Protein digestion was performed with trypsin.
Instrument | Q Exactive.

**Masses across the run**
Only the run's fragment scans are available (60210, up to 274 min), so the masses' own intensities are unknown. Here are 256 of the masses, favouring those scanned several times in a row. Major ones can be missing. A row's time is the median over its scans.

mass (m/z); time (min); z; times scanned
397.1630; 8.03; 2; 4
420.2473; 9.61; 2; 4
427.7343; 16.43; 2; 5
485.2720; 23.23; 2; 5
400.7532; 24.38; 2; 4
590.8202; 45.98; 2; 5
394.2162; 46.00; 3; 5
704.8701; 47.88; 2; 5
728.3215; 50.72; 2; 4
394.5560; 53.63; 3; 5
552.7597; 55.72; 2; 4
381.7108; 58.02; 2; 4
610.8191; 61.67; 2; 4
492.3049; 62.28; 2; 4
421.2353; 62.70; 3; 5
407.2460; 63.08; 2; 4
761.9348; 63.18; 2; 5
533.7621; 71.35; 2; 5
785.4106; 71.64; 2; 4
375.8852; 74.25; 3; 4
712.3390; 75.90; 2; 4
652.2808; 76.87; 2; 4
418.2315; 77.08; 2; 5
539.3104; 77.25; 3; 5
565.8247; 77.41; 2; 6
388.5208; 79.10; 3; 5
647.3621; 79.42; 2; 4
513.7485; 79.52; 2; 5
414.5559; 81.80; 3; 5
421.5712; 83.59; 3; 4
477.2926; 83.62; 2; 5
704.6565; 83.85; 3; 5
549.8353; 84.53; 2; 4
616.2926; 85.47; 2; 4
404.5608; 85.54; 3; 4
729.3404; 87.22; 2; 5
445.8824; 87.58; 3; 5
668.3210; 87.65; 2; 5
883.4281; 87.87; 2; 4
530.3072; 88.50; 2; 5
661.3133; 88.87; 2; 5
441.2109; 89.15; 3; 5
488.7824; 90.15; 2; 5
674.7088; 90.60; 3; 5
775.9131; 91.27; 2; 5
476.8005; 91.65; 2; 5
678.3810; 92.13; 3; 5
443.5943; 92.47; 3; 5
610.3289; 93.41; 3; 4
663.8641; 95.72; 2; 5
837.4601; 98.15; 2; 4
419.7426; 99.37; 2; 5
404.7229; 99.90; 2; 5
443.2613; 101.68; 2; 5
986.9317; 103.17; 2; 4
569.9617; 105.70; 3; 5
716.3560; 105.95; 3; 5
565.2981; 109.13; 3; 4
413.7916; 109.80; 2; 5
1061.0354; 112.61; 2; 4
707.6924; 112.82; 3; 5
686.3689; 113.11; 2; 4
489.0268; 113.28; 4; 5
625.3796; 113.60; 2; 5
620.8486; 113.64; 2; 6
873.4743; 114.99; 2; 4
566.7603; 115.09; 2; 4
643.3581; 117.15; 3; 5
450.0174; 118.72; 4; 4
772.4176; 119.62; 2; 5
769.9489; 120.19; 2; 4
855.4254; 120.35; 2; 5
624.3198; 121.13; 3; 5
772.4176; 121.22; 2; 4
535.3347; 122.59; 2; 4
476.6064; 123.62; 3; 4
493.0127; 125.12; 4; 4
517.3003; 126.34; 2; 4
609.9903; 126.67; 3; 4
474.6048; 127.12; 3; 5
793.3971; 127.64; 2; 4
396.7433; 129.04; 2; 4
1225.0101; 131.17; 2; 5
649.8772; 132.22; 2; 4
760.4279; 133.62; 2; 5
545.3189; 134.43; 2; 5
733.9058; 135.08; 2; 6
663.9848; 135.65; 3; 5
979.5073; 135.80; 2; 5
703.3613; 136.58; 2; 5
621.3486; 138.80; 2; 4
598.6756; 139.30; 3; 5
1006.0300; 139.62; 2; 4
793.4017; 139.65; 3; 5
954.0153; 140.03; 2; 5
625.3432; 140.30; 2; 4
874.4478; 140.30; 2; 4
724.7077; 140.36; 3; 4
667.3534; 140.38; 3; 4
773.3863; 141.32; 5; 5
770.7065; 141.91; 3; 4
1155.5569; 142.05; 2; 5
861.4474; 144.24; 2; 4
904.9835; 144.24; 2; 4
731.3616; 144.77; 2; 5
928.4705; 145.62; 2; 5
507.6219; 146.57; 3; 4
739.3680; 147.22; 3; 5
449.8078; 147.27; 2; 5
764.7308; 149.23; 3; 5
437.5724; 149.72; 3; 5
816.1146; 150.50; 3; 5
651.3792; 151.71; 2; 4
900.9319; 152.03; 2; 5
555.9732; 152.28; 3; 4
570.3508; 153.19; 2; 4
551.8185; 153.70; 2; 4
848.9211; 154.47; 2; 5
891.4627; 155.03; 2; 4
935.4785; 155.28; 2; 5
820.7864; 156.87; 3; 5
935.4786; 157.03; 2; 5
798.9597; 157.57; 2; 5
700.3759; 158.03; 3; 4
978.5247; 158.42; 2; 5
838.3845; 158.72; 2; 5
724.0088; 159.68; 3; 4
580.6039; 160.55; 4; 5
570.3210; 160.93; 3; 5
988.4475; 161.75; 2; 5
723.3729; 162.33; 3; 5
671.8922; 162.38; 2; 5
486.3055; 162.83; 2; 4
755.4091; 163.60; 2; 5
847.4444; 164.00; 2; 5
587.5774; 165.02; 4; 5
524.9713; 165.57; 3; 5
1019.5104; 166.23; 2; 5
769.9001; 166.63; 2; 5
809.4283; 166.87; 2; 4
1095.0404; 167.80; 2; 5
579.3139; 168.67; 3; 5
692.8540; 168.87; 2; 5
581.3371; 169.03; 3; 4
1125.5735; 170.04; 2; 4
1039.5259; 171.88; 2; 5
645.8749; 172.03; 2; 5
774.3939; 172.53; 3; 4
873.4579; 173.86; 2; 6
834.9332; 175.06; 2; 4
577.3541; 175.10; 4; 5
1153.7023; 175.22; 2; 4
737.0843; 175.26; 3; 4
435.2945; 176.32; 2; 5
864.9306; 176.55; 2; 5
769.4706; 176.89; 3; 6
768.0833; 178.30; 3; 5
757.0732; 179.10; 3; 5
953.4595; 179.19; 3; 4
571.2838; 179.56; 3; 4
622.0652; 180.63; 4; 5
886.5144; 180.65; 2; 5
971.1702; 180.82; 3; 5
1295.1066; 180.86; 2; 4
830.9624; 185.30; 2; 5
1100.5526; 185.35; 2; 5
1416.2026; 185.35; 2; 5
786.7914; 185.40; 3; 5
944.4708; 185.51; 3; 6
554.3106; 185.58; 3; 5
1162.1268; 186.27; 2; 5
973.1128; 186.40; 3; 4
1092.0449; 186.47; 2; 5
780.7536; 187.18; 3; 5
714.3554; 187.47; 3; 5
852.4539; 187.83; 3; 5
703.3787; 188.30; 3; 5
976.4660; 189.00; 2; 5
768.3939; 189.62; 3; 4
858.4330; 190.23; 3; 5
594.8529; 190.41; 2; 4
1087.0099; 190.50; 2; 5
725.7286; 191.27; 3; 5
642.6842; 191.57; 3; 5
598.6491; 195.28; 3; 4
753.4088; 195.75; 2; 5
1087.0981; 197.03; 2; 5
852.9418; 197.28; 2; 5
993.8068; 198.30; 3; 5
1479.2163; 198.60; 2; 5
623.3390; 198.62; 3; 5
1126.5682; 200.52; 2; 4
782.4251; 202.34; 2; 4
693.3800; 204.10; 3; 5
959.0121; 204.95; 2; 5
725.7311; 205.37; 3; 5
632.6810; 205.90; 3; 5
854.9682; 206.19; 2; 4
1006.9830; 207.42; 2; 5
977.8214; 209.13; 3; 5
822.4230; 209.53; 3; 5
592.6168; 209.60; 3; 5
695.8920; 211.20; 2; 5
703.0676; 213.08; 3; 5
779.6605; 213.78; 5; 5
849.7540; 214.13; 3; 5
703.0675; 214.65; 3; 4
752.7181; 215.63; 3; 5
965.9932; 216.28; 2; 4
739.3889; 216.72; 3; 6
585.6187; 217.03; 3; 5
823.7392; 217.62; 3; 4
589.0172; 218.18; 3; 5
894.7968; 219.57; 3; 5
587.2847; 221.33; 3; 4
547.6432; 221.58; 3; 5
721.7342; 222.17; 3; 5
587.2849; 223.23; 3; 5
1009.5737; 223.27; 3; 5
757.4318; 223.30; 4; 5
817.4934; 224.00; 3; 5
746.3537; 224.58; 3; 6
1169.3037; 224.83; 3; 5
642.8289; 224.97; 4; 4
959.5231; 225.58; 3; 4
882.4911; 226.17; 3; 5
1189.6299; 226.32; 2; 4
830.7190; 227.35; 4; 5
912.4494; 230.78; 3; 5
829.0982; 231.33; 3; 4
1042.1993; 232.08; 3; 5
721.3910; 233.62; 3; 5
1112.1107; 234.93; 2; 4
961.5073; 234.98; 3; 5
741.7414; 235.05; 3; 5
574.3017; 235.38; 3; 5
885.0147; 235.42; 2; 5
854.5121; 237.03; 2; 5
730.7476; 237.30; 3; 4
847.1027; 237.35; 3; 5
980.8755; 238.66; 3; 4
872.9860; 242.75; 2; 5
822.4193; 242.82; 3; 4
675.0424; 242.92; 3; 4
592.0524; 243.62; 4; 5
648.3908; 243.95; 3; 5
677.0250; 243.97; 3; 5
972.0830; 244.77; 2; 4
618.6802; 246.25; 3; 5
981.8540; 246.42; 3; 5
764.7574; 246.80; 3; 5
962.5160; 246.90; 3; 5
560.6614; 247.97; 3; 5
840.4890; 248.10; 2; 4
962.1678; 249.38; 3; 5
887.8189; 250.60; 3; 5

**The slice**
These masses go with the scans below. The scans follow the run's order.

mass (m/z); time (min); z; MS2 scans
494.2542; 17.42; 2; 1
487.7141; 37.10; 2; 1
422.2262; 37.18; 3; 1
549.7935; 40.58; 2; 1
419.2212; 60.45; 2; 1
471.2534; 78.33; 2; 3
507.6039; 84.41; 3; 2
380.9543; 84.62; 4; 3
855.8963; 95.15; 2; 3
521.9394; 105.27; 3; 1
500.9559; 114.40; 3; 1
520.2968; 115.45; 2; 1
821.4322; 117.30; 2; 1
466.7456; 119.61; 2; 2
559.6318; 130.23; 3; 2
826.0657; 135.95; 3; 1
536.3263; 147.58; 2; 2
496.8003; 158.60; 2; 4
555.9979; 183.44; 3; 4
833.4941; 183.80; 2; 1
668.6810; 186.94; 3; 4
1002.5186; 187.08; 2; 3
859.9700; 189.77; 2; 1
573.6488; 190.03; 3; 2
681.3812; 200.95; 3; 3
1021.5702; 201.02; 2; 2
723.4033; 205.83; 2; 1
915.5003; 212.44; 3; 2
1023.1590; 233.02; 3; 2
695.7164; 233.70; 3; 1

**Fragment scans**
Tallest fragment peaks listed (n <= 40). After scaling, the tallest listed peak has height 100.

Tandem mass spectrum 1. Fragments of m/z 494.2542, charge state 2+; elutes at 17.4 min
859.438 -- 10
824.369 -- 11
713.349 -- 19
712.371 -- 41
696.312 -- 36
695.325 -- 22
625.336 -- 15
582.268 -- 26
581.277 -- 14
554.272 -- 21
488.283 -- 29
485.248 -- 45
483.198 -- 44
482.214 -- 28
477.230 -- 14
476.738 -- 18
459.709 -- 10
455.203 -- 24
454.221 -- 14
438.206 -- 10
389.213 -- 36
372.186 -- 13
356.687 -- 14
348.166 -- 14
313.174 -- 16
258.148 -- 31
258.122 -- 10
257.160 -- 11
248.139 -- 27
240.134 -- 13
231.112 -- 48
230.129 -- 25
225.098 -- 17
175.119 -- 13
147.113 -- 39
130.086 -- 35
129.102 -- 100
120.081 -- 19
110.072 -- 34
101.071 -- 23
Assigned peaks: none
Sequences that fit: unknown

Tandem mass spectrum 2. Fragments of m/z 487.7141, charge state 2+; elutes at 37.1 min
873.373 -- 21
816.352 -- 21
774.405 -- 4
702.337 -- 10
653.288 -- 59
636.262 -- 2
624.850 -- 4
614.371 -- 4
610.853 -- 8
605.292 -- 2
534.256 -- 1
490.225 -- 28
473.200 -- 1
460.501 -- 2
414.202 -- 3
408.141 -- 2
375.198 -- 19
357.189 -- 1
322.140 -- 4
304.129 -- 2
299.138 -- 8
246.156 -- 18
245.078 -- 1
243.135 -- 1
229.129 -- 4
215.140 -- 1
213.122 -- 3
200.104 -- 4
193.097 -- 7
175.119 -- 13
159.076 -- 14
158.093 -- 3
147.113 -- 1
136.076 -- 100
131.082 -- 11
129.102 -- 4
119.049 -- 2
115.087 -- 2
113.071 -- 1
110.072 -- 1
Assigned peaks: y1+ +R at 175.119, y2+ +A at 246.156, y3+ +E at 375.198, y4+ +D at 490.225, y5+ +Y at 653.288, y6+ +Y at 816.352, y7+ +G at 873.373, b2+ +TG at 159.076, b3+ +Y at 322.140, y1-NH3+ at 158.093, y2-NH3+ at 229.129, y3-H2O+ at 357.189, y4-NH3+ at 473.200, y5-NH3+ at 636.262, b3-H2O+ at 304.129, a2+ at 131.082, int(DE) at 245.078, int(YDE) at 408.141, Y immonium at 136.076
Sequences that fit:
* TGYYDEAR	0.99

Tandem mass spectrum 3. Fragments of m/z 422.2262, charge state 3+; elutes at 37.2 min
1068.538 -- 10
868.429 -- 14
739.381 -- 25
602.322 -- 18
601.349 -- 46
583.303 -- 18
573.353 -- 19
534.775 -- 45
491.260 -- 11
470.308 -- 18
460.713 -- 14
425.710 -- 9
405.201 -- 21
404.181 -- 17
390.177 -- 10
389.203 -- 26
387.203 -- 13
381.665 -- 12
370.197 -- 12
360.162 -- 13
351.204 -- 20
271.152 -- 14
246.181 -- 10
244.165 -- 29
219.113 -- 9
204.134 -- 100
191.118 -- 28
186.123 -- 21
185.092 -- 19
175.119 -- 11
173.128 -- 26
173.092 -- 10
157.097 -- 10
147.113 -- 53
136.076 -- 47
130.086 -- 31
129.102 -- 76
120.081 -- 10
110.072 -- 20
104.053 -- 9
Assigned peaks: y1+ +K at 147.113, y2+ +V at 246.181, y5+ +NNQ at 602.322, y6+ +H at 739.381, y6++ at 370.197, y7+ +E at 868.429, y8++ +L at 491.260, y9+ +S at 1068.538, y9++ at 534.775, y10++ +P at 583.303, b7++ at 389.203, y1-H2O+ at 129.102, y1-NH3+ at 130.086, y7-H2O++ at 425.710, H immonium at 110.072
Sequences that fit:
* VPSLEHNNQVK	0.99

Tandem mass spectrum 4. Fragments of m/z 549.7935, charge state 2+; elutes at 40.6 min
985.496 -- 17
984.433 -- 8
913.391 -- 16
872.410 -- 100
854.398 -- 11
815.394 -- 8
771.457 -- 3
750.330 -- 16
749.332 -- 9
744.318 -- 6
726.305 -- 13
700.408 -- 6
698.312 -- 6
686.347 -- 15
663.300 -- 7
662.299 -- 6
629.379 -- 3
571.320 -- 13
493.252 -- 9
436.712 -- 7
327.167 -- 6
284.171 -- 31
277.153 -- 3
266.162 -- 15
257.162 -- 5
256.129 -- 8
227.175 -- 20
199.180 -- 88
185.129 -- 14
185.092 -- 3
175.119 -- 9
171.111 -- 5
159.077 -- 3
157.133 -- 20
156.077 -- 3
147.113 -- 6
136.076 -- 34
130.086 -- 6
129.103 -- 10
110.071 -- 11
Assigned peaks: y1+ +K at 147.113, y2+ +H at 284.171, y5+ +TSV at 571.320, y6+ +D at 686.347, y7+ +E at 815.394, y8+ +G at 872.410, y8++ at 436.712, y9+ +L at 985.496, y9++ at 493.252, b2+ +LL at 227.175, y1-H2O+ at 129.103, y1-NH3+ at 130.086, y2-H2O+ at 266.162, y8-H2O+ at 854.398, a2+ at 199.180, int(LG) at 171.111, H immonium at 110.071
Sequences that fit:
* LLGEDTSVHK	0.99

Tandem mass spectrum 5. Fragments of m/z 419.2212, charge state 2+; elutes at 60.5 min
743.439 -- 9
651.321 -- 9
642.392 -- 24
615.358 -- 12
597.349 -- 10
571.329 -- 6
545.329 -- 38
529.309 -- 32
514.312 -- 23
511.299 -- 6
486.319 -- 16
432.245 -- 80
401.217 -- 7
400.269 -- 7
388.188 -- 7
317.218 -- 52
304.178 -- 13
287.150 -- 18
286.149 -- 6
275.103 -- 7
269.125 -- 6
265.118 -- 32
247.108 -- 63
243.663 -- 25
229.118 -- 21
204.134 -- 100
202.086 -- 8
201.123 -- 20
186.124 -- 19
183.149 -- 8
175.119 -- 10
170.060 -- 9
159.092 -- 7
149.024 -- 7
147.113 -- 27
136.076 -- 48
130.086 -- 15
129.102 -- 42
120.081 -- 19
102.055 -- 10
Assigned peaks: y1+ +K at 147.113, y2+ +G at 204.134, y3+ +I at 317.218, y4+ +D at 432.245, y5+ +I at 545.329, y1-H2O+ at 129.102, y1-NH3+ at 130.086, y2-H2O+ at 186.124, b2-H2O+ at 275.103, b3-H2O+ at 388.188, a1+ at 102.055, a2+ at 265.118, int(ID-CO) at 201.123, int(ID) at 229.118, Y immonium at 136.076
Sequences that fit:
* EYIDIGK	0.95
Likely co-fragmented peptide: FRPITLERPK (3+), giving b2+ at 304.178, y3+ at 400.269, b4+ at 514.312, y4+ at 529.309, b5+ at 615.358, y5+ at 642.392, y6+ at 743.439

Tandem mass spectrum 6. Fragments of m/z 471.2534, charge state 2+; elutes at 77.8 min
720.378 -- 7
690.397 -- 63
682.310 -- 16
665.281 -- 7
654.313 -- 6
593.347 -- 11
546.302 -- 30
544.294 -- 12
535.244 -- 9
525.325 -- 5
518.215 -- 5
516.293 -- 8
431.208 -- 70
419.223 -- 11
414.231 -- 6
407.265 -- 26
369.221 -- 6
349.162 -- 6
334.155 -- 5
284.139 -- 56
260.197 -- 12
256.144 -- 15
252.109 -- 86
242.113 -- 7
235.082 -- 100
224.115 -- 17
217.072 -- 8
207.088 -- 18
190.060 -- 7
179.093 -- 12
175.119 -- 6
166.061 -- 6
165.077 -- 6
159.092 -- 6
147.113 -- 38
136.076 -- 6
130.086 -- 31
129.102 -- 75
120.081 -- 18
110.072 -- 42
Assigned peaks: y1+ +K at 147.113, y2+ +L at 260.197, y3+ +F at 407.265, y4+ +W at 593.347, y5+ +P at 690.397, y6++ +H at 414.231, b2+ +NH at 252.109, b3+ +P at 349.162, b4+ +W at 535.244, b5+ +F at 682.310, y1-H2O+ at 129.102, y1-NH3+ at 130.086, b2-NH3+ at 235.082, b4-NH3+ at 518.215, b5-NH3+ at 665.281, a2+ at 224.115, a5+ at 654.313, int(PW-CO) at 256.144, int(PW) at 284.139, int(WF) at 334.155, int(PWF) at 431.208, int(PWFL) at 544.294, H immonium at 110.072, F immonium at 120.081, W immonium at 159.092
Sequences that fit:
* NHPWFLK	0.99

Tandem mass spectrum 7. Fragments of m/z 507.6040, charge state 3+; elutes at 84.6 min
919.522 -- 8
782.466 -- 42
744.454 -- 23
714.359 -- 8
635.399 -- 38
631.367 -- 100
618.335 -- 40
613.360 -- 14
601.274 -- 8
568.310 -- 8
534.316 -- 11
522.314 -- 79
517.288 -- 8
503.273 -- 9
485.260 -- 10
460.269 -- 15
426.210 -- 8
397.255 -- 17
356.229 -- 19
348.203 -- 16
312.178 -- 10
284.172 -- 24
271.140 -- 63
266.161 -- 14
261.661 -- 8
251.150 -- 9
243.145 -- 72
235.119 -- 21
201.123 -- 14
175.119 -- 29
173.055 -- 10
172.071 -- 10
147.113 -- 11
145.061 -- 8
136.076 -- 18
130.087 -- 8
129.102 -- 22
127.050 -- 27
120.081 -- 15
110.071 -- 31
Assigned peaks: y1+ +R at 175.119, y2+ +H at 312.178, y4+ +PI at 522.314, y4++ at 261.661, y5+ +L at 635.399, y6+ +F at 782.466, y7+ +H at 919.522, y7++ at 460.269, y8++ +N at 517.288, y10++ +TT at 618.335, b2+ +GD at 173.055, a2+ at 145.061, int(PIH) at 348.203, H immonium at 110.071, F immonium at 120.081
Sequences that fit:
* GDITTNHFLPIHR	0.99

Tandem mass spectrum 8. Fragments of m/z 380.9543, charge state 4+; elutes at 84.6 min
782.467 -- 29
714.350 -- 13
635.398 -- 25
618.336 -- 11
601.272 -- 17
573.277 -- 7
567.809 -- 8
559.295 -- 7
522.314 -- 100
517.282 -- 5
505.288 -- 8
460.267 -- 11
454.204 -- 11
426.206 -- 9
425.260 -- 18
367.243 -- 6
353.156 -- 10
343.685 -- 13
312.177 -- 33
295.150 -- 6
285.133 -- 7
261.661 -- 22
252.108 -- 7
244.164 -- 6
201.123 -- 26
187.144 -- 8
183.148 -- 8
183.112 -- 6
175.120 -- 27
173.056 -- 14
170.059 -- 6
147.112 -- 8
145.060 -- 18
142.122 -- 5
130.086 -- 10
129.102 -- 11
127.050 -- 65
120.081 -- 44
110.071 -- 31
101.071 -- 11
Same neutral mass as scan 7, in a different charge state and at about the same time. The peaks in common include scan 7's y2+, y4+, y4++, y5+, y6+, y7++, y8++ and y10++.
Assigned peaks: y1+ +R at 175.120, y2+ +H at 312.177, y3+ +I at 425.260, y4+ +P at 522.314, y4++ at 261.661, y5+ +L at 635.398, y6+ +F at 782.467, y7++ +H at 460.267, y8++ +N at 517.282, y9++ +T at 567.809, y10++ +T at 618.336, b2+ +GD at 173.056, y2-NH3+ at 295.150, y4-NH3+ at 505.288, y9-NH3++ at 559.295, a2+ at 145.060, int(NH) at 252.108, int(HF) at 285.133, int(TNH) at 353.156, int(TTNH) at 454.204, H immonium at 110.071, F immonium at 120.081
Sequences that fit:
* GDITTNHFLPIHR	0.99

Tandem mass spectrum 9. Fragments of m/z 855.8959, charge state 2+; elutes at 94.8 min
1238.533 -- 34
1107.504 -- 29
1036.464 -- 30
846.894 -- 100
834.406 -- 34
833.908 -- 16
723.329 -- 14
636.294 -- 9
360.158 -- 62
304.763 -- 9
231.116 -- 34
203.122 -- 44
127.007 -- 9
Assigned peaks: y5+ at 636.294, y6+ +S at 723.329, y9+ +NQA at 1036.464, y10+ +A at 1107.504, y11+ +M at 1238.533, b2+ +MV at 231.116, b3+ +E at 360.158, a2+ at 203.122, prec-H2O++ at 846.894
Sequences that fit:
* MVEIMANQASTC(cam)DLK	0.99

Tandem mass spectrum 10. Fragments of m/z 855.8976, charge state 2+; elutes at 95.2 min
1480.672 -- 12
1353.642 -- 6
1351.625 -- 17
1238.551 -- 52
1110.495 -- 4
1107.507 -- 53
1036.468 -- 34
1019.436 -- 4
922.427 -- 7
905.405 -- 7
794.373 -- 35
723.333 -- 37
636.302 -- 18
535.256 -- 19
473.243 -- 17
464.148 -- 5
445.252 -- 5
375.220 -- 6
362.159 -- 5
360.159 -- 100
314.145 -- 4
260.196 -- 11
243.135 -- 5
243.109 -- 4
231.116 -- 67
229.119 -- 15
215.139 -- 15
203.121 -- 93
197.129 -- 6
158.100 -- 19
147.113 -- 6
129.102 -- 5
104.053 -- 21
The same precursor as scan 9 and at about the same time. The peaks in common include that scan's b2+, b3+, y5+, y6+, y9+, y10+ and y11+.
Assigned peaks: y1+ +K at 147.113, y2+ +L at 260.196, y3+ +D at 375.220, y4+ +C(cam) at 535.256, y5+ +T at 636.302, y6+ +S at 723.333, y7+ +A at 794.373, y8+ +Q at 922.427, y9+ +N at 1036.468, y10+ +A at 1107.507, y11+ +M at 1238.551, y12+ +I at 1351.625, y13+ +E at 1480.672, b2+ +MV at 231.116, b3+ +E at 360.159, b4+ +I at 473.243, y1-H2O+ at 129.102, y8-NH3+ at 905.405, y9-NH3+ at 1019.436, a2+ at 203.121, int(EI-CO) at 215.139, int(VE) at 229.119, int(NQ) at 243.109, int(EI) at 243.135, int(ANQ) at 314.145, M immonium at 104.053
Sequences that fit:
* MVEIMANQASTC(cam)DLK	0.99

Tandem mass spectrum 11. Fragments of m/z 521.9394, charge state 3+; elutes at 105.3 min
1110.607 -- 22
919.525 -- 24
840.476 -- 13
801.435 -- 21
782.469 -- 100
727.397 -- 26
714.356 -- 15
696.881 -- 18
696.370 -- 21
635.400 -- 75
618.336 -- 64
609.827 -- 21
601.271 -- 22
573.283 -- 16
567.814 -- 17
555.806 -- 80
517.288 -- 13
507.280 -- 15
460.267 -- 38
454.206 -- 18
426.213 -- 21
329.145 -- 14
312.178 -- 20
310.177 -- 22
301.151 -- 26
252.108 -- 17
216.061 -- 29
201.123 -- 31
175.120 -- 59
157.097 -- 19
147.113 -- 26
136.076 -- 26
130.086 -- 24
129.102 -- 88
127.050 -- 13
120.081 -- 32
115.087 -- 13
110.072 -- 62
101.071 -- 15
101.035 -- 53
Relative to scan 7, the neutral mass is about 43.01 Da heavier. Recurring here: that scan's y1+, y2+, y5+, y6+, y7+, y7++, y8++ and y10++. Moved by the same mass: that scan's b2+ to 216.061.
Assigned peaks: y1+ +R at 175.120, y2+ +H at 312.178, y5+ +LPI at 635.400, y6+ +F at 782.469, y7+ +H at 919.525, y7++ at 460.267, y8++ +N at 517.288, y9++ +T at 567.814, y10++ +T at 618.336, b1+ +(carb)-G at 101.035, b2+ +D at 216.061, b3+ +I at 329.145, y10-NH3++ at 609.827, a3+ at 301.151, int(NH) at 252.108, int(TTNH) at 454.206, H immonium at 110.072, F immonium at 120.081
Sequences that fit:
* (carb)-GDITTNHFLPIHR	0.85

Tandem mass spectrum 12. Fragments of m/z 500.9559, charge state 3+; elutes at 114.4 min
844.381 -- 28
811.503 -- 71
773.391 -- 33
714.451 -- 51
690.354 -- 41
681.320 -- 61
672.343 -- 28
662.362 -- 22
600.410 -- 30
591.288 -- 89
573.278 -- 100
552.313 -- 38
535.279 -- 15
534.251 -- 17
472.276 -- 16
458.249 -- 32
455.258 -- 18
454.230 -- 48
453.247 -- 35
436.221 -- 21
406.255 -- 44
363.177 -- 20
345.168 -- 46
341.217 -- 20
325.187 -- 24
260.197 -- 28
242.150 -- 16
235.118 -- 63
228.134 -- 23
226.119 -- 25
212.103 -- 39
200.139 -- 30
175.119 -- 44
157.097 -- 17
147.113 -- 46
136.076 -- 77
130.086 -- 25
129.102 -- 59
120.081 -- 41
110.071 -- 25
Assigned peaks: y1+ +K at 147.113, y2+ +I at 260.197, y5+ +LQV at 600.410, y6+ +N at 714.451, y7+ +P at 811.503, y7++ at 406.255, b2+ +HP at 235.118, b3+ +Q at 363.177, b5+ +ID at 591.288, b6+ +V at 690.354, y1-H2O+ at 129.102, y1-NH3+ at 130.086, b3-H2O+ at 345.168, b4-H2O+ at 458.249, b5-H2O+ at 573.278, b6-H2O+ at 672.343, a6+ at 662.362, int(NL-CO) at 200.139, int(PN) at 212.103, int(PQ) at 226.119, int(NL) at 228.134, int(QI) at 242.150, int(PNL) at 325.187, int(LQV) at 341.217, int(PNLQ) at 453.247, int(PQID) at 454.230, int(NLQV) at 455.258, int(PNLQV) at 552.313, H immonium at 110.071
Sequences that fit:
* HPQIDVPNLQVIK	0.99

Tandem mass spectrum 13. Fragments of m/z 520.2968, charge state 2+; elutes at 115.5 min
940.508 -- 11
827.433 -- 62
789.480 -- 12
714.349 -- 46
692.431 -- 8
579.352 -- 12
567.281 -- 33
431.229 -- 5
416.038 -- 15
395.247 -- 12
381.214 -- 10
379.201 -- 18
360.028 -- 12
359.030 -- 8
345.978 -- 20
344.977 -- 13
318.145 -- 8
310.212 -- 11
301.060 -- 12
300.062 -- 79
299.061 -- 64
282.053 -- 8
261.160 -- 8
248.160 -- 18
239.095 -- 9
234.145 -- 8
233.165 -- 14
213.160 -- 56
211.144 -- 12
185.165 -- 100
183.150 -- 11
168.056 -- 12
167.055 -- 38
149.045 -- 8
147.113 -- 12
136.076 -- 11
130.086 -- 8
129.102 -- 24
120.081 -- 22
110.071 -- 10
Assigned peaks: y1+ +K at 147.113, y2+ +T at 248.160, y3+ +M at 379.201, y5+ +ST at 567.281, y6+ +F at 714.349, y7+ +L at 827.433, b2+ +VL at 213.160, y1-H2O+ at 129.102, y1-NH3+ at 130.086, a2+ at 185.165, int(LF-CO) at 233.165, int(LF) at 261.160, F immonium at 120.081
Sequences that fit:
* VLLFSTMTK	0.99

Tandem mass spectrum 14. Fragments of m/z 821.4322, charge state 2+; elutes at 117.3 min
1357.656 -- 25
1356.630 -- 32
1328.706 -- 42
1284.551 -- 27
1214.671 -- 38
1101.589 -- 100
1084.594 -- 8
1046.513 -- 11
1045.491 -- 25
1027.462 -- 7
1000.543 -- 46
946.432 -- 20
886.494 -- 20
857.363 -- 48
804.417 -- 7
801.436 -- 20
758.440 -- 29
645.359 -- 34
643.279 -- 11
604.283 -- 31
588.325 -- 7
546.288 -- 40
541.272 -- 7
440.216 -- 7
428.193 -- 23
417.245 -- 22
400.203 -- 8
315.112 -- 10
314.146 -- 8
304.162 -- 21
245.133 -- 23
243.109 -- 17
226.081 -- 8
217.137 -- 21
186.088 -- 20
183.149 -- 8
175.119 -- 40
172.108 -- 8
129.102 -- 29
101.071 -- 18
Assigned peaks: y1+ +R at 175.119, y2+ +E at 304.162, y3+ +L at 417.245, y4+ +E at 546.288, y5+ +V at 645.359, y6+ +L at 758.440, y7+ +Q at 886.494, y8+ +N at 1000.543, y9+ +T at 1101.589, y10+ +L at 1214.671, y11+ +N at 1328.706, b2+ +AN at 186.088, b3+ +Q at 314.146, b4+ +N at 428.193, b5+ +L at 541.272, int(NQ) at 243.109, Q immonium at 101.071
Sequences that fit:
* ANQNLTNQLVELER	0.99

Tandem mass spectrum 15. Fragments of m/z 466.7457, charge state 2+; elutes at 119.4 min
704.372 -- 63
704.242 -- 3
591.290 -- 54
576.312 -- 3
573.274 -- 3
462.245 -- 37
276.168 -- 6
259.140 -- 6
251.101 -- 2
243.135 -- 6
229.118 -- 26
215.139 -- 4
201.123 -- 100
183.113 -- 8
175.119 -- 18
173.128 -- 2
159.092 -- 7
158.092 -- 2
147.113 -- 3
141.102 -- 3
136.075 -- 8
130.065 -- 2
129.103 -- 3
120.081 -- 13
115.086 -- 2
Assigned peaks: y1+ +R at 175.119, y3+ +TW at 462.245, y4+ +E at 591.290, y5+ +L at 704.372, b2+ +DI at 229.118, y1-NH3+ at 158.092, y4-H2O+ at 573.274, a2+ at 201.123, int(LE-CO) at 215.139, int(LE) at 243.135, W immonium at 159.092
Sequences that fit:
* DILETWR	0.35
* DLLEWTR	0.35
More than one peptide fits the precursor and some of the fragments.

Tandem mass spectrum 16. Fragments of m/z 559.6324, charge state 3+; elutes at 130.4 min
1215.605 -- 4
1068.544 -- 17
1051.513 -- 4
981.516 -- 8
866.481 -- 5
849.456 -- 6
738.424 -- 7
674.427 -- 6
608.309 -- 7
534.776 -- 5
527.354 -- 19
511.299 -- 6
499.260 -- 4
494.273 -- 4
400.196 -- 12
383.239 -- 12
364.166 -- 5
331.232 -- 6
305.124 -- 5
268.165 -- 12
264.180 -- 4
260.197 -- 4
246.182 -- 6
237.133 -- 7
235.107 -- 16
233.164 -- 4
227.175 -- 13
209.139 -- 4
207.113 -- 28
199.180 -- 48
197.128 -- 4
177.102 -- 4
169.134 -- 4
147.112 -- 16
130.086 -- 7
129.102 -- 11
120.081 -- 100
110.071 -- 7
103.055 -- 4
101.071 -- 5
Assigned peaks: y1+ +K at 147.112, y2+ +I at 260.197, y3+ +A at 331.232, y5+ +PV at 527.354, y5++ at 264.180, y6+ +F at 674.427, b3+ +VYH at 400.196, b4+ +V at 499.260, y1-H2O+ at 129.102, y1-NH3+ at 130.086, int(PV-CO) at 169.134, int(PV) at 197.128, int(HV-CO) at 209.139, int(HV) at 237.133, int(PVA) at 268.165, Q immonium at 101.071, H immonium at 110.071, F immonium at 120.081
Sequences that fit:
* VYHVFDNQFPVAIK	0.99

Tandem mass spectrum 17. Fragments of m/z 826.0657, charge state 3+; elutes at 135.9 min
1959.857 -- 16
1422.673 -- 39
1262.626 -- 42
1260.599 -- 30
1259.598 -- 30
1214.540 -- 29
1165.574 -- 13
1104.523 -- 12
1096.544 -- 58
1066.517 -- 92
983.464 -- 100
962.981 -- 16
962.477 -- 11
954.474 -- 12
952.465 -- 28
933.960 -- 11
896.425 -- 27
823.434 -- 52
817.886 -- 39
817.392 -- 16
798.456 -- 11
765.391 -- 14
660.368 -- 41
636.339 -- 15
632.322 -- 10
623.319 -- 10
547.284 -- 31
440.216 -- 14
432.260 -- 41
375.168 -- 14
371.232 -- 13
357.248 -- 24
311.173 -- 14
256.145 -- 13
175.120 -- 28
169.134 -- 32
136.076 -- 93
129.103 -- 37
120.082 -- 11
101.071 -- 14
Assigned peaks: y1+ +R at 175.120, y4+ +SAV at 432.260, y5+ +D at 547.284, y6+ +I at 660.368, y7+ +Y at 823.434, y8+ +E at 952.465, y9+ +N at 1066.517, y10+ +V at 1165.574, y11+ +P at 1262.626, b11+ at 1214.540, y11-NH3++ at 623.319, int(PVN) at 311.173, int(PVNE) at 440.216, Q immonium at 101.071, F immonium at 120.082, Y immonium at 136.076
Sequences that fit:
* FKDGYMISSGQPVNEYIDSAVR	0.90

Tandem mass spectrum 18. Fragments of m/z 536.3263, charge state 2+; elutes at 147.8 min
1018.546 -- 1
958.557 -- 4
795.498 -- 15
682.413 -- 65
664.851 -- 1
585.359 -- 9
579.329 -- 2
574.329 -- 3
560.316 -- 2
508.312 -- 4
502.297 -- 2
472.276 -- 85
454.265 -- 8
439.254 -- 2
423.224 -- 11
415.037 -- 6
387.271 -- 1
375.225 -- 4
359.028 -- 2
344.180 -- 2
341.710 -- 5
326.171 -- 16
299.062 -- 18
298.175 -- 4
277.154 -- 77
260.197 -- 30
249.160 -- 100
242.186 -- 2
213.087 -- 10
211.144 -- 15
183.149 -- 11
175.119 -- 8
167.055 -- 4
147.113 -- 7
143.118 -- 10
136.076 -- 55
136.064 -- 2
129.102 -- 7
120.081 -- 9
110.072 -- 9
Assigned peaks: y1+ +K at 147.113, y2+ +L at 260.197, y3+ +D at 375.225, y4+ +P at 472.276, y5+ +L at 585.359, y6+ +P at 682.413, y6++ at 341.710, y7+ +I at 795.498, y8+ +Y at 958.557, b2+ +IY at 277.154, y1-H2O+ at 129.102, y2-H2O+ at 242.186, y4-H2O+ at 454.265, a2+ at 249.160, int(IP-CO) at 183.149, int(IP) at 211.144, int(PD) at 213.087, int(LPD) at 326.171, int(PLPD) at 423.224, int(LPDL) at 439.254, Y immonium at 136.076
Sequences that fit:
* IYIPLPDLK	0.99

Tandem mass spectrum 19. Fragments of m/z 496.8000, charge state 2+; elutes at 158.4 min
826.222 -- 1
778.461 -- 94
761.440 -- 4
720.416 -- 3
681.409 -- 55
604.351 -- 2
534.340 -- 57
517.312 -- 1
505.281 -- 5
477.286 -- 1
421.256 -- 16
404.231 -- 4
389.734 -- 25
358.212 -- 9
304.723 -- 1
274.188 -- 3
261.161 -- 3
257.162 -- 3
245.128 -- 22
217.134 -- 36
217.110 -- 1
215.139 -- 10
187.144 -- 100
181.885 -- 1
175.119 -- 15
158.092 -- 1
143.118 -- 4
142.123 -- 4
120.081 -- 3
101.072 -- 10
Assigned peaks: y1+ +R at 175.119, y2+ +V at 274.188, y3+ +F at 421.256, y4+ +L at 534.340, y5+ +F at 681.409, y6+ +P at 778.461, y6++ at 389.734, b2+ +TI at 215.139, y1-NH3+ at 158.092, y2-NH3+ at 257.162, y3-NH3+ at 404.231, y4-NH3+ at 517.312, y6-NH3+ at 761.440, a2+ at 187.144, int(PF-CO) at 217.134, int(PF) at 245.128, int(FL) at 261.161, int(IPF) at 358.212, int(PFLF) at 505.281, int(PFLFV) at 604.351, F immonium at 120.081
Sequences that fit:
* TIPFLFVR	0.99

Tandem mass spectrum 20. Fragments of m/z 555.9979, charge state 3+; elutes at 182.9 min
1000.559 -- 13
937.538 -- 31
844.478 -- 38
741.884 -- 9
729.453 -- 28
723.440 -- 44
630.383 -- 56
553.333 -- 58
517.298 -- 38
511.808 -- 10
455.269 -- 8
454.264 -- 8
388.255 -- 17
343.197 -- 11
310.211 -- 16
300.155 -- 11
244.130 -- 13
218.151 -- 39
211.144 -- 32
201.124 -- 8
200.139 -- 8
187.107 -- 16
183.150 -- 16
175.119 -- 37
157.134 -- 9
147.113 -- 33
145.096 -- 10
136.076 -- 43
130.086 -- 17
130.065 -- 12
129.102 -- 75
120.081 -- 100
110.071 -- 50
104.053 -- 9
Assigned peaks: y1+ +K at 147.113, y2+ +A at 218.151, y4+ +GI at 388.255, y5+ +E at 517.298, y6+ +L at 630.383, y7+ +V at 729.453, y8+ +D at 844.478, y10+ +GV at 1000.559, b2+ +KD at 244.130, b4+ +PI at 454.264, b5+ +V at 553.333, b7+ +LG at 723.440, b9+ +VD at 937.538, y1-H2O+ at 129.102, y1-NH3+ at 130.086, y2-H2O+ at 200.139, y2-NH3+ at 201.124, int(PI-CO) at 183.150, int(PI) at 211.144, int(LEG) at 300.155, int(PIV) at 310.211
Sequences that fit:
* KDPIVLGVDVLEGIAK	0.99

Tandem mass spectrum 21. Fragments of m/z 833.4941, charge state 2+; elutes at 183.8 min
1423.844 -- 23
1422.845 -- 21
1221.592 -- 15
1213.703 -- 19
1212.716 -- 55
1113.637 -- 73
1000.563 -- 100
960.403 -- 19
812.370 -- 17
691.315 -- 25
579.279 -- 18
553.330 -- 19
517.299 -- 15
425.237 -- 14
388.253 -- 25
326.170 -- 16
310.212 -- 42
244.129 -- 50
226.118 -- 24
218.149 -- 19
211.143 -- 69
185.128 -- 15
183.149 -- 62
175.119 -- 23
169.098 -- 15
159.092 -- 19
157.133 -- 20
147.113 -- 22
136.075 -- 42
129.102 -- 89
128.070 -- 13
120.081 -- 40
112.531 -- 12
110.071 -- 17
The same neutral mass as scan 20, in a different charge state. The peaks in common include scan 20's b2+, b5+, y1+, y2+, y4+, y5+ and y10+.
Assigned peaks: y1+ +K at 147.113, y2+ +A at 218.149, y4+ +GI at 388.253, y5+ +E at 517.299, y10+ at 1000.563, y11+ +L at 1113.637, y12+ +V at 1212.716, y14+ +PI at 1422.845, b2+ +KD at 244.129, b5+ +PIV at 553.330, y1-H2O+ at 129.102, b2-H2O+ at 226.118, int(PIV) at 310.212, int(DPI) at 326.170, int(DPIV) at 425.237, y14+ isotope at 1423.844
Sequences that fit:
* KDPIVLGVDVLEGIAK	0.99

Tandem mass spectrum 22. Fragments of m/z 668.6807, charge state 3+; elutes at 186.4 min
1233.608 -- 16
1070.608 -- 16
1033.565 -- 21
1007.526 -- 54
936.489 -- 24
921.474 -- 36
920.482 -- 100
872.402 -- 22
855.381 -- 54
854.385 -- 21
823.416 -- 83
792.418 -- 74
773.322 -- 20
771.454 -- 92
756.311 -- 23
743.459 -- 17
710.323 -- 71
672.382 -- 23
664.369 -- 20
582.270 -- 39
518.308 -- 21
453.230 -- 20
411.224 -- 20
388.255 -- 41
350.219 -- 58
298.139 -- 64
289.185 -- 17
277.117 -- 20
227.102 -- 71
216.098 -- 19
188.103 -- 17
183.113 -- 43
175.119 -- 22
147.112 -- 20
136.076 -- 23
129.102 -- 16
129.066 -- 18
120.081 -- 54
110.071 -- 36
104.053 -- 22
Assigned peaks: y1+ +K at 147.112, y3+ +AA at 289.185, y4+ +V at 388.255, y6+ +FE at 664.369, y8+ +GA at 792.418, y10+ +GA at 920.482, y11+ +L at 1033.565, b2+ +NT at 216.098, b7+ at 773.322, b8+ +V at 872.402, y1-H2O+ at 129.102, y19-H2O++ at 936.489, b3-NH3+ at 298.139, b7-NH3+ at 756.311, b8-H2O+ at 854.385, b8-NH3+ at 855.381, a2+ at 188.103, int(GA) at 129.066, int(FE) at 277.117, F immonium at 120.081
Sequences that fit:
* NTVED(me)EAVVLGAGAFEVAAK	0.45
* NTVEDE(me)AVVLGAGAFEVAAK	0.20
* NTVE(me)DEAVVLGAGAFEVAAK	0.20
The site of the modification is ambiguous.

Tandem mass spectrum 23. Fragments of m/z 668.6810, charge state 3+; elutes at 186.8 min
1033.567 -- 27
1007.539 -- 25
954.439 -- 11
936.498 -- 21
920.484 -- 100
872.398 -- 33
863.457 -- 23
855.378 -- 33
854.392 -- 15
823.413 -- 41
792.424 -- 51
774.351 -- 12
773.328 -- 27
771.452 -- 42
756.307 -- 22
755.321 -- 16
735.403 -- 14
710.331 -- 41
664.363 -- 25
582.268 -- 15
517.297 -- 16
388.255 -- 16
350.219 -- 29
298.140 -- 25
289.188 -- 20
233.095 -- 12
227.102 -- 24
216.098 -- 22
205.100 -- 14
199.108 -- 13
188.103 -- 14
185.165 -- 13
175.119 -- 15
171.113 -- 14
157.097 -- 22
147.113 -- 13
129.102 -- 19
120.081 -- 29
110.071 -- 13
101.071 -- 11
Assigned peaks: y1+ +K at 147.113, y3+ +AA at 289.188, y4+ +V at 388.255, y5+ +E at 517.297, y6+ +F at 664.363, y7+ +A at 735.403, y8+ +G at 792.424, y9+ +A at 863.457, y10+ +G at 920.484, y11+ +L at 1033.567, b2+ +NT at 216.098, b7+ at 773.328, b8+ +V at 872.398, y1-H2O+ at 129.102, y19-H2O++ at 936.498, b3-NH3+ at 298.140, b7-H2O+ at 755.321, b7-NH3+ at 756.307, b8-H2O+ at 854.392, b8-NH3+ at 855.378, b9-NH3+ at 954.439, a2+ at 188.103, int(AV) at 171.113, F immonium at 120.081
Sequences that fit:
* NTVED(me)EAVVLGAGAFEVAAK	0.45
* NTVEDE(me)AVVLGAGAFEVAAK	0.20
* NTVE(me)DEAVVLGAGAFEVAAK	0.20
The site of the modification is ambiguous.

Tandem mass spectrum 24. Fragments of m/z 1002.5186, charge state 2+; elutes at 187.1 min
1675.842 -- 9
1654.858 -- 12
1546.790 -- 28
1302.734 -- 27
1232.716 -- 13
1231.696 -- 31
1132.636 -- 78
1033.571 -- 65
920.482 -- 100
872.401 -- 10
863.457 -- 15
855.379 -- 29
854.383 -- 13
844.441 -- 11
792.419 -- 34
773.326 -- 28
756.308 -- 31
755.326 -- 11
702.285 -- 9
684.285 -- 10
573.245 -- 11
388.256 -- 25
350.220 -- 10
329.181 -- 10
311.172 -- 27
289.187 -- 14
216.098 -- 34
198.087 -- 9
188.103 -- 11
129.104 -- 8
Assigned peaks: none
Sequences that fit: unassigned

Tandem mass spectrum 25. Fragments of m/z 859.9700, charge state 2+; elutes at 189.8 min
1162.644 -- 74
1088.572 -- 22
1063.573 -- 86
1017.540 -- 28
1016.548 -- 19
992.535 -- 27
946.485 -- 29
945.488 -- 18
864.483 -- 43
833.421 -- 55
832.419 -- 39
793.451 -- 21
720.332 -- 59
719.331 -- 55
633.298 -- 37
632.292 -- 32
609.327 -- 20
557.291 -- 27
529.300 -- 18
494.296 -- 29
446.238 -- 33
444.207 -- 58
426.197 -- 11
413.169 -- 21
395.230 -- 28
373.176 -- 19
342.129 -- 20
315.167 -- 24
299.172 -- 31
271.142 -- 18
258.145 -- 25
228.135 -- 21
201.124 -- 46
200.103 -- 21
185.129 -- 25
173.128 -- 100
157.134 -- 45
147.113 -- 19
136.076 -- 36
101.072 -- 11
Assigned peaks: y1+ +K at 147.113, y3+ +FT at 395.230, y4+ +V at 494.296, y5+ +D at 609.327, y7+ +AL at 793.451, y8+ +A at 864.483, y9+ +Q at 992.535, y10+ +A at 1063.573, y11+ +V at 1162.644, b2+ +AL at 185.129, b5+ +DSG at 444.207, b6+ +I at 557.291, b5-H2O+ at 426.197, a2+ at 157.134, a6+ at 529.300, int(SGI) at 258.145, int(AQA) at 271.142, int(VAQ) at 299.172, Q immonium at 101.072
Sequences that fit:
* ALDSGIVAQAALDVFTK	0.99

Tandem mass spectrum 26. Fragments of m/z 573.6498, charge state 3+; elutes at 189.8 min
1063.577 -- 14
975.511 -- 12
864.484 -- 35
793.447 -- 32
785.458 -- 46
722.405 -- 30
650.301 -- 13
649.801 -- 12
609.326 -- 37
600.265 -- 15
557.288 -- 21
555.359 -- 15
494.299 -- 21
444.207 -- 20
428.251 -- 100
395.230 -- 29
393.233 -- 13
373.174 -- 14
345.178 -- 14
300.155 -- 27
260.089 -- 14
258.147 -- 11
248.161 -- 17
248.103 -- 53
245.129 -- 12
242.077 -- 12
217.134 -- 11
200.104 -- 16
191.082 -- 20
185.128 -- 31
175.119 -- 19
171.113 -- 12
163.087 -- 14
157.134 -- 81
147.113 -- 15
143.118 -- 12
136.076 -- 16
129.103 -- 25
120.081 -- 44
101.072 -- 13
The same neutral mass as scan 25, at another charge and at about the same time. Recurring here: scan 25's b6+, y1+, y3+, y4+, y5+, y7+, y8+ and y10+.
Assigned peaks: y1+ +K at 147.113, y2+ +T at 248.161, y3+ +F at 395.230, y4+ +V at 494.299, y5+ +D at 609.326, y6+ +L at 722.405, y7+ +A at 793.447, y8+ +A at 864.484, y10+ +AQ at 1063.577, b2+ +AL at 185.128, b3+ +D at 300.155, b5+ +SG at 444.207, b6+ +I at 557.288, y1-H2O+ at 129.103, y9-NH3+ at 975.511, a2+ at 157.134, int(GI-CO) at 143.118, int(GI) at 171.113, int(AQ) at 200.104, int(DSG-H2O) at 242.077, int(SGI) at 258.147, int(DSG) at 260.089, int(LDSG) at 373.174, Q immonium at 101.072, F immonium at 120.081
Sequences that fit:
* ALDSGIVAQAALDVFTK	0.99

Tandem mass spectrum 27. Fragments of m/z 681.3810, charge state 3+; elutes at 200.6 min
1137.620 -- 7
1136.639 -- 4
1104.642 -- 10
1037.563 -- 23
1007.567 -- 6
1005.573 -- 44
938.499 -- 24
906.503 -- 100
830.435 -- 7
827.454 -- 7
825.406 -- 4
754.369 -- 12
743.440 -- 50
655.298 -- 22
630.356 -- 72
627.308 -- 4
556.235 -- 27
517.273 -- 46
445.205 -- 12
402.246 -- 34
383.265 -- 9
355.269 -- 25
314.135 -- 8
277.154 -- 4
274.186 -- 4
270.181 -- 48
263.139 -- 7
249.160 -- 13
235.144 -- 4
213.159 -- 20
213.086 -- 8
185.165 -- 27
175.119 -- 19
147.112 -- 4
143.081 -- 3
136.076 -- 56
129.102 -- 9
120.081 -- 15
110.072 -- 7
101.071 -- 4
Assigned peaks: y1+ +R at 175.119, y2+ +V at 274.186, y3+ +Q at 402.246, y4+ +D at 517.273, y5+ +L at 630.356, y6+ +I at 743.440, y7+ +Y at 906.503, y8+ +V at 1005.573, y9+ +V at 1104.642, y15++ at 830.435, b2+ +VL at 213.159, b3+ +G at 270.181, b4+ +L at 383.265, b10+ at 938.499, b11+ +V at 1037.563, b12+ +V at 1136.639, a2+ at 185.165, a4+ at 355.269, int(PD) at 213.086, int(VY-CO) at 235.144, int(YI-CO) at 249.160, int(VY) at 263.139, int(YI) at 277.154, int(PDT) at 314.135, int(PDTGGQ) at 556.235, Q immonium at 101.071, Y immonium at 136.076
Sequences that fit:
* VLGLPDTGGQVVYILDQVR	0.99

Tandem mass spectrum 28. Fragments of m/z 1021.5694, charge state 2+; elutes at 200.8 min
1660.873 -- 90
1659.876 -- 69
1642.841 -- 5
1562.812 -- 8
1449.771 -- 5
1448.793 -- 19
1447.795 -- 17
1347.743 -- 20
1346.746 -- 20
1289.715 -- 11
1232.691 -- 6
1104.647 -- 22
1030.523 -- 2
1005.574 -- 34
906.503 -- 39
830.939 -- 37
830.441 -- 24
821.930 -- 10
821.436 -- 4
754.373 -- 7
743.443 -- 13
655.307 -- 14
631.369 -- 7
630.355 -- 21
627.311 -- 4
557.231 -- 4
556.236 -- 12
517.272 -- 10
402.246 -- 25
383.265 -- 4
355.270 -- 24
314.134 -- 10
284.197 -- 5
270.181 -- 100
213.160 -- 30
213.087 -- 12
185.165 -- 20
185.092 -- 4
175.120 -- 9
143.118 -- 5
Same neutral mass as scan 27, at another charge and at about the same time. Shared peaks include that scan's y3+, y4+, y5+, y6+, y7+, y8+, y9+ and y15++.
Assigned peaks: y1+ +R at 175.120, y3+ +QV at 402.246, y4+ +D at 517.272, y5+ +L at 630.355, y6+ +I at 743.443, y7+ +Y at 906.503, y8+ +V at 1005.574, y9+ +V at 1104.647, y10+ +Q at 1232.691, y11+ +G at 1289.715, y12+ +G at 1346.746, y13+ +T at 1447.795, y14+ +D at 1562.812, y15+ +P at 1659.876, y15++ at 830.441, b2+ +VL at 213.160, b3+ +G at 270.181, b4+ +L at 383.265, y15-NH3+ at 1642.841, y15-H2O++ at 821.436, y15-NH3++ at 821.930, a2+ at 185.165, a4+ at 355.270, int(PD-CO) at 185.092, int(PD) at 213.087, int(LGL) at 284.197, int(PDT) at 314.134, int(PDTGGQ) at 556.236, y15++ isotope at 830.939, y12+ isotope at 1347.743, y13+ isotope at 1448.793, y15+ isotope at 1660.873
Sequences that fit:
* VLGLPDTGGQVVYILDQVR	0.99

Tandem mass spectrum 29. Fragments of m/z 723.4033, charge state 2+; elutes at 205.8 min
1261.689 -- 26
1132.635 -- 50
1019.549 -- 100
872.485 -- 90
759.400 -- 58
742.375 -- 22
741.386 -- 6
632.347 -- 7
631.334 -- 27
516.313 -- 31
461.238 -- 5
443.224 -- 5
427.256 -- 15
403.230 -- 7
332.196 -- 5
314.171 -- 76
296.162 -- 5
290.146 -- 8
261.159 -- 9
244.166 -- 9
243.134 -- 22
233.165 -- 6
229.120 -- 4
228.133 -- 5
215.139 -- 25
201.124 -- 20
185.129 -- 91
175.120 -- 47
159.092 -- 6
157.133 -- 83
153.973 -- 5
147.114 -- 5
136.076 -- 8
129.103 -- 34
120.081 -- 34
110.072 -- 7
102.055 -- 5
Assigned peaks: y1+ +R at 175.120, y2+ +D at 290.146, y3+ +I at 403.230, y4+ +L at 516.313, y5+ +D at 631.334, y6+ +Q at 759.400, y7+ +L at 872.485, y8+ +F at 1019.549, y9+ +L at 1132.635, y10+ +E at 1261.689, b2+ +AL at 185.129, b3+ +E at 314.171, b4+ +L at 427.256, y6-H2O+ at 741.386, y6-NH3+ at 742.375, b3-H2O+ at 296.162, a2+ at 157.133, int(DL-CO) at 201.124, int(LE-CO) at 215.139, int(DL) at 229.120, int(LF-CO) at 233.165, int(LE) at 243.134, int(LF) at 261.159, E immonium at 102.055, F immonium at 120.081
Sequences that fit:
* ALELFLQDLIDR	0.99

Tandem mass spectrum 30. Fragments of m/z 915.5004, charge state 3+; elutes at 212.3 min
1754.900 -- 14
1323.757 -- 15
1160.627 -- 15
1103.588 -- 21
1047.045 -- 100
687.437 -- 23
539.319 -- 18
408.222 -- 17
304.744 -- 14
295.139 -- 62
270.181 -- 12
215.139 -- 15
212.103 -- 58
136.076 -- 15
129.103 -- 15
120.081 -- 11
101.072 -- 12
Assigned peaks: y7+ at 687.437, y13+ at 1323.757, y20++ at 1047.045, y21++ +L at 1103.588, b2+ +NP at 212.103, b5+ +TIL at 539.319, y1-H2O+ at 129.103, b3-H2O+ at 295.139, b4-H2O+ at 408.222, int(TI) at 215.139, Q immonium at 101.072
Sequences that fit:
* NPTILLPNQSDDISHLALDIGGSLIK	0.60

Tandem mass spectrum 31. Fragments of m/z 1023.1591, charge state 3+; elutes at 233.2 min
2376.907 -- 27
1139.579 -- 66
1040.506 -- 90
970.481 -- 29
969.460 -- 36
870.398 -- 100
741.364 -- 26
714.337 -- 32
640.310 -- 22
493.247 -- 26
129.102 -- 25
Assigned peaks: y5+ at 493.247, y6+ +F at 640.310, y7+ +T at 741.364, y8+ +E at 870.398, y9+ +V at 969.460, y10+ +A at 1040.506, y11+ +V at 1139.579, b13++ at 714.337, y1-H2O+ at 129.102
Sequences that fit:
* IKEEQGQIDEAADLMQEVAVETFGSMAK	0.90

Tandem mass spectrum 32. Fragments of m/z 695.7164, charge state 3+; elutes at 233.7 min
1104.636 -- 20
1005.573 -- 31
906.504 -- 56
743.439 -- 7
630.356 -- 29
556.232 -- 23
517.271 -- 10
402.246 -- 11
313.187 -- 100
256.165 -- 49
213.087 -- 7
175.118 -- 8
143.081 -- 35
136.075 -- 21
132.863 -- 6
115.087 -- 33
Compared with scan 28, the neutral mass is about 43.00 Da heavier. Shared peaks include scan 28's y1+, y3+, y4+, y5+, y6+, y7+, y8+ and y9+. Moved by the same mass: that scan's b2+ to 256.165, b3+ to 313.187.
Assigned peaks: y1+ +R at 175.118, y3+ +QV at 402.246, y4+ +D at 517.271, y5+ +L at 630.356, y6+ +I at 743.439, y7+ +Y at 906.504, y8+ +V at 1005.573, y9+ +V at 1104.636, b1+ +(carb)-V at 143.081, b2+ +L at 256.165, b3+ +G at 313.187, a1+ at 115.087, int(PD) at 213.087, int(PDTGGQ) at 556.232, Y immonium at 136.075
Sequences that fit:
* (carb)-VLGLPDTGGQVVYILDQVR	0.90

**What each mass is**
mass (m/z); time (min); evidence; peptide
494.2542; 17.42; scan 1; unknown
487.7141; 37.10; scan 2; TGYYDEAR
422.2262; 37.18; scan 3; VPSLEHNNQVK
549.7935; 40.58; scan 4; LLGEDTSVHK
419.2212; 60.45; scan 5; EYIDIGK
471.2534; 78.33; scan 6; NHPWFLK
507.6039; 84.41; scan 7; GDITTNHFLPIHR
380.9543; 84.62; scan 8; GDITTNHFLPIHR
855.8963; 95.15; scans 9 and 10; MVEIMANQASTC(cam)DLK
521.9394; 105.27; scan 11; (carb)-GDITTNHFLPIHR
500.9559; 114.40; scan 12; HPQIDVPNLQVIK
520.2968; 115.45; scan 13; VLLFSTMTK
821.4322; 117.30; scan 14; ANQNLTNQLVELER
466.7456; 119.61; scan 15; DILETWR (only a guess)
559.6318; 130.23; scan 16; VYHVFDNQFPVAIK
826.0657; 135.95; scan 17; FKDGYMISSGQPVNEYIDSAVR
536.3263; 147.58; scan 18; IYIPLPDLK
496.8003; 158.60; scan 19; TIPFLFVR
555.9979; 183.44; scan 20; KDPIVLGVDVLEGIAK
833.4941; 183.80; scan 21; KDPIVLGVDVLEGIAK
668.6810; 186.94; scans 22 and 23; NTVED(me)EAVVLGAGAFEVAAK (site uncertain)
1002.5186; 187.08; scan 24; unknown
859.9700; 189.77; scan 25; ALDSGIVAQAALDVFTK
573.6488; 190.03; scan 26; ALDSGIVAQAALDVFTK
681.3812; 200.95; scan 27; VLGLPDTGGQVVYILDQVR
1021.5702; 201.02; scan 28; VLGLPDTGGQVVYILDQVR
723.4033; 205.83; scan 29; ALELFLQDLIDR
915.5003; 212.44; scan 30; NPTILLPNQSDDISHLALDIGGSLIK (uncertain)
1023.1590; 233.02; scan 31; IKEEQGQIDEAADLMQEVAVETFGSMAK
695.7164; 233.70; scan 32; (carb)-VLGLPDTGGQVVYILDQVR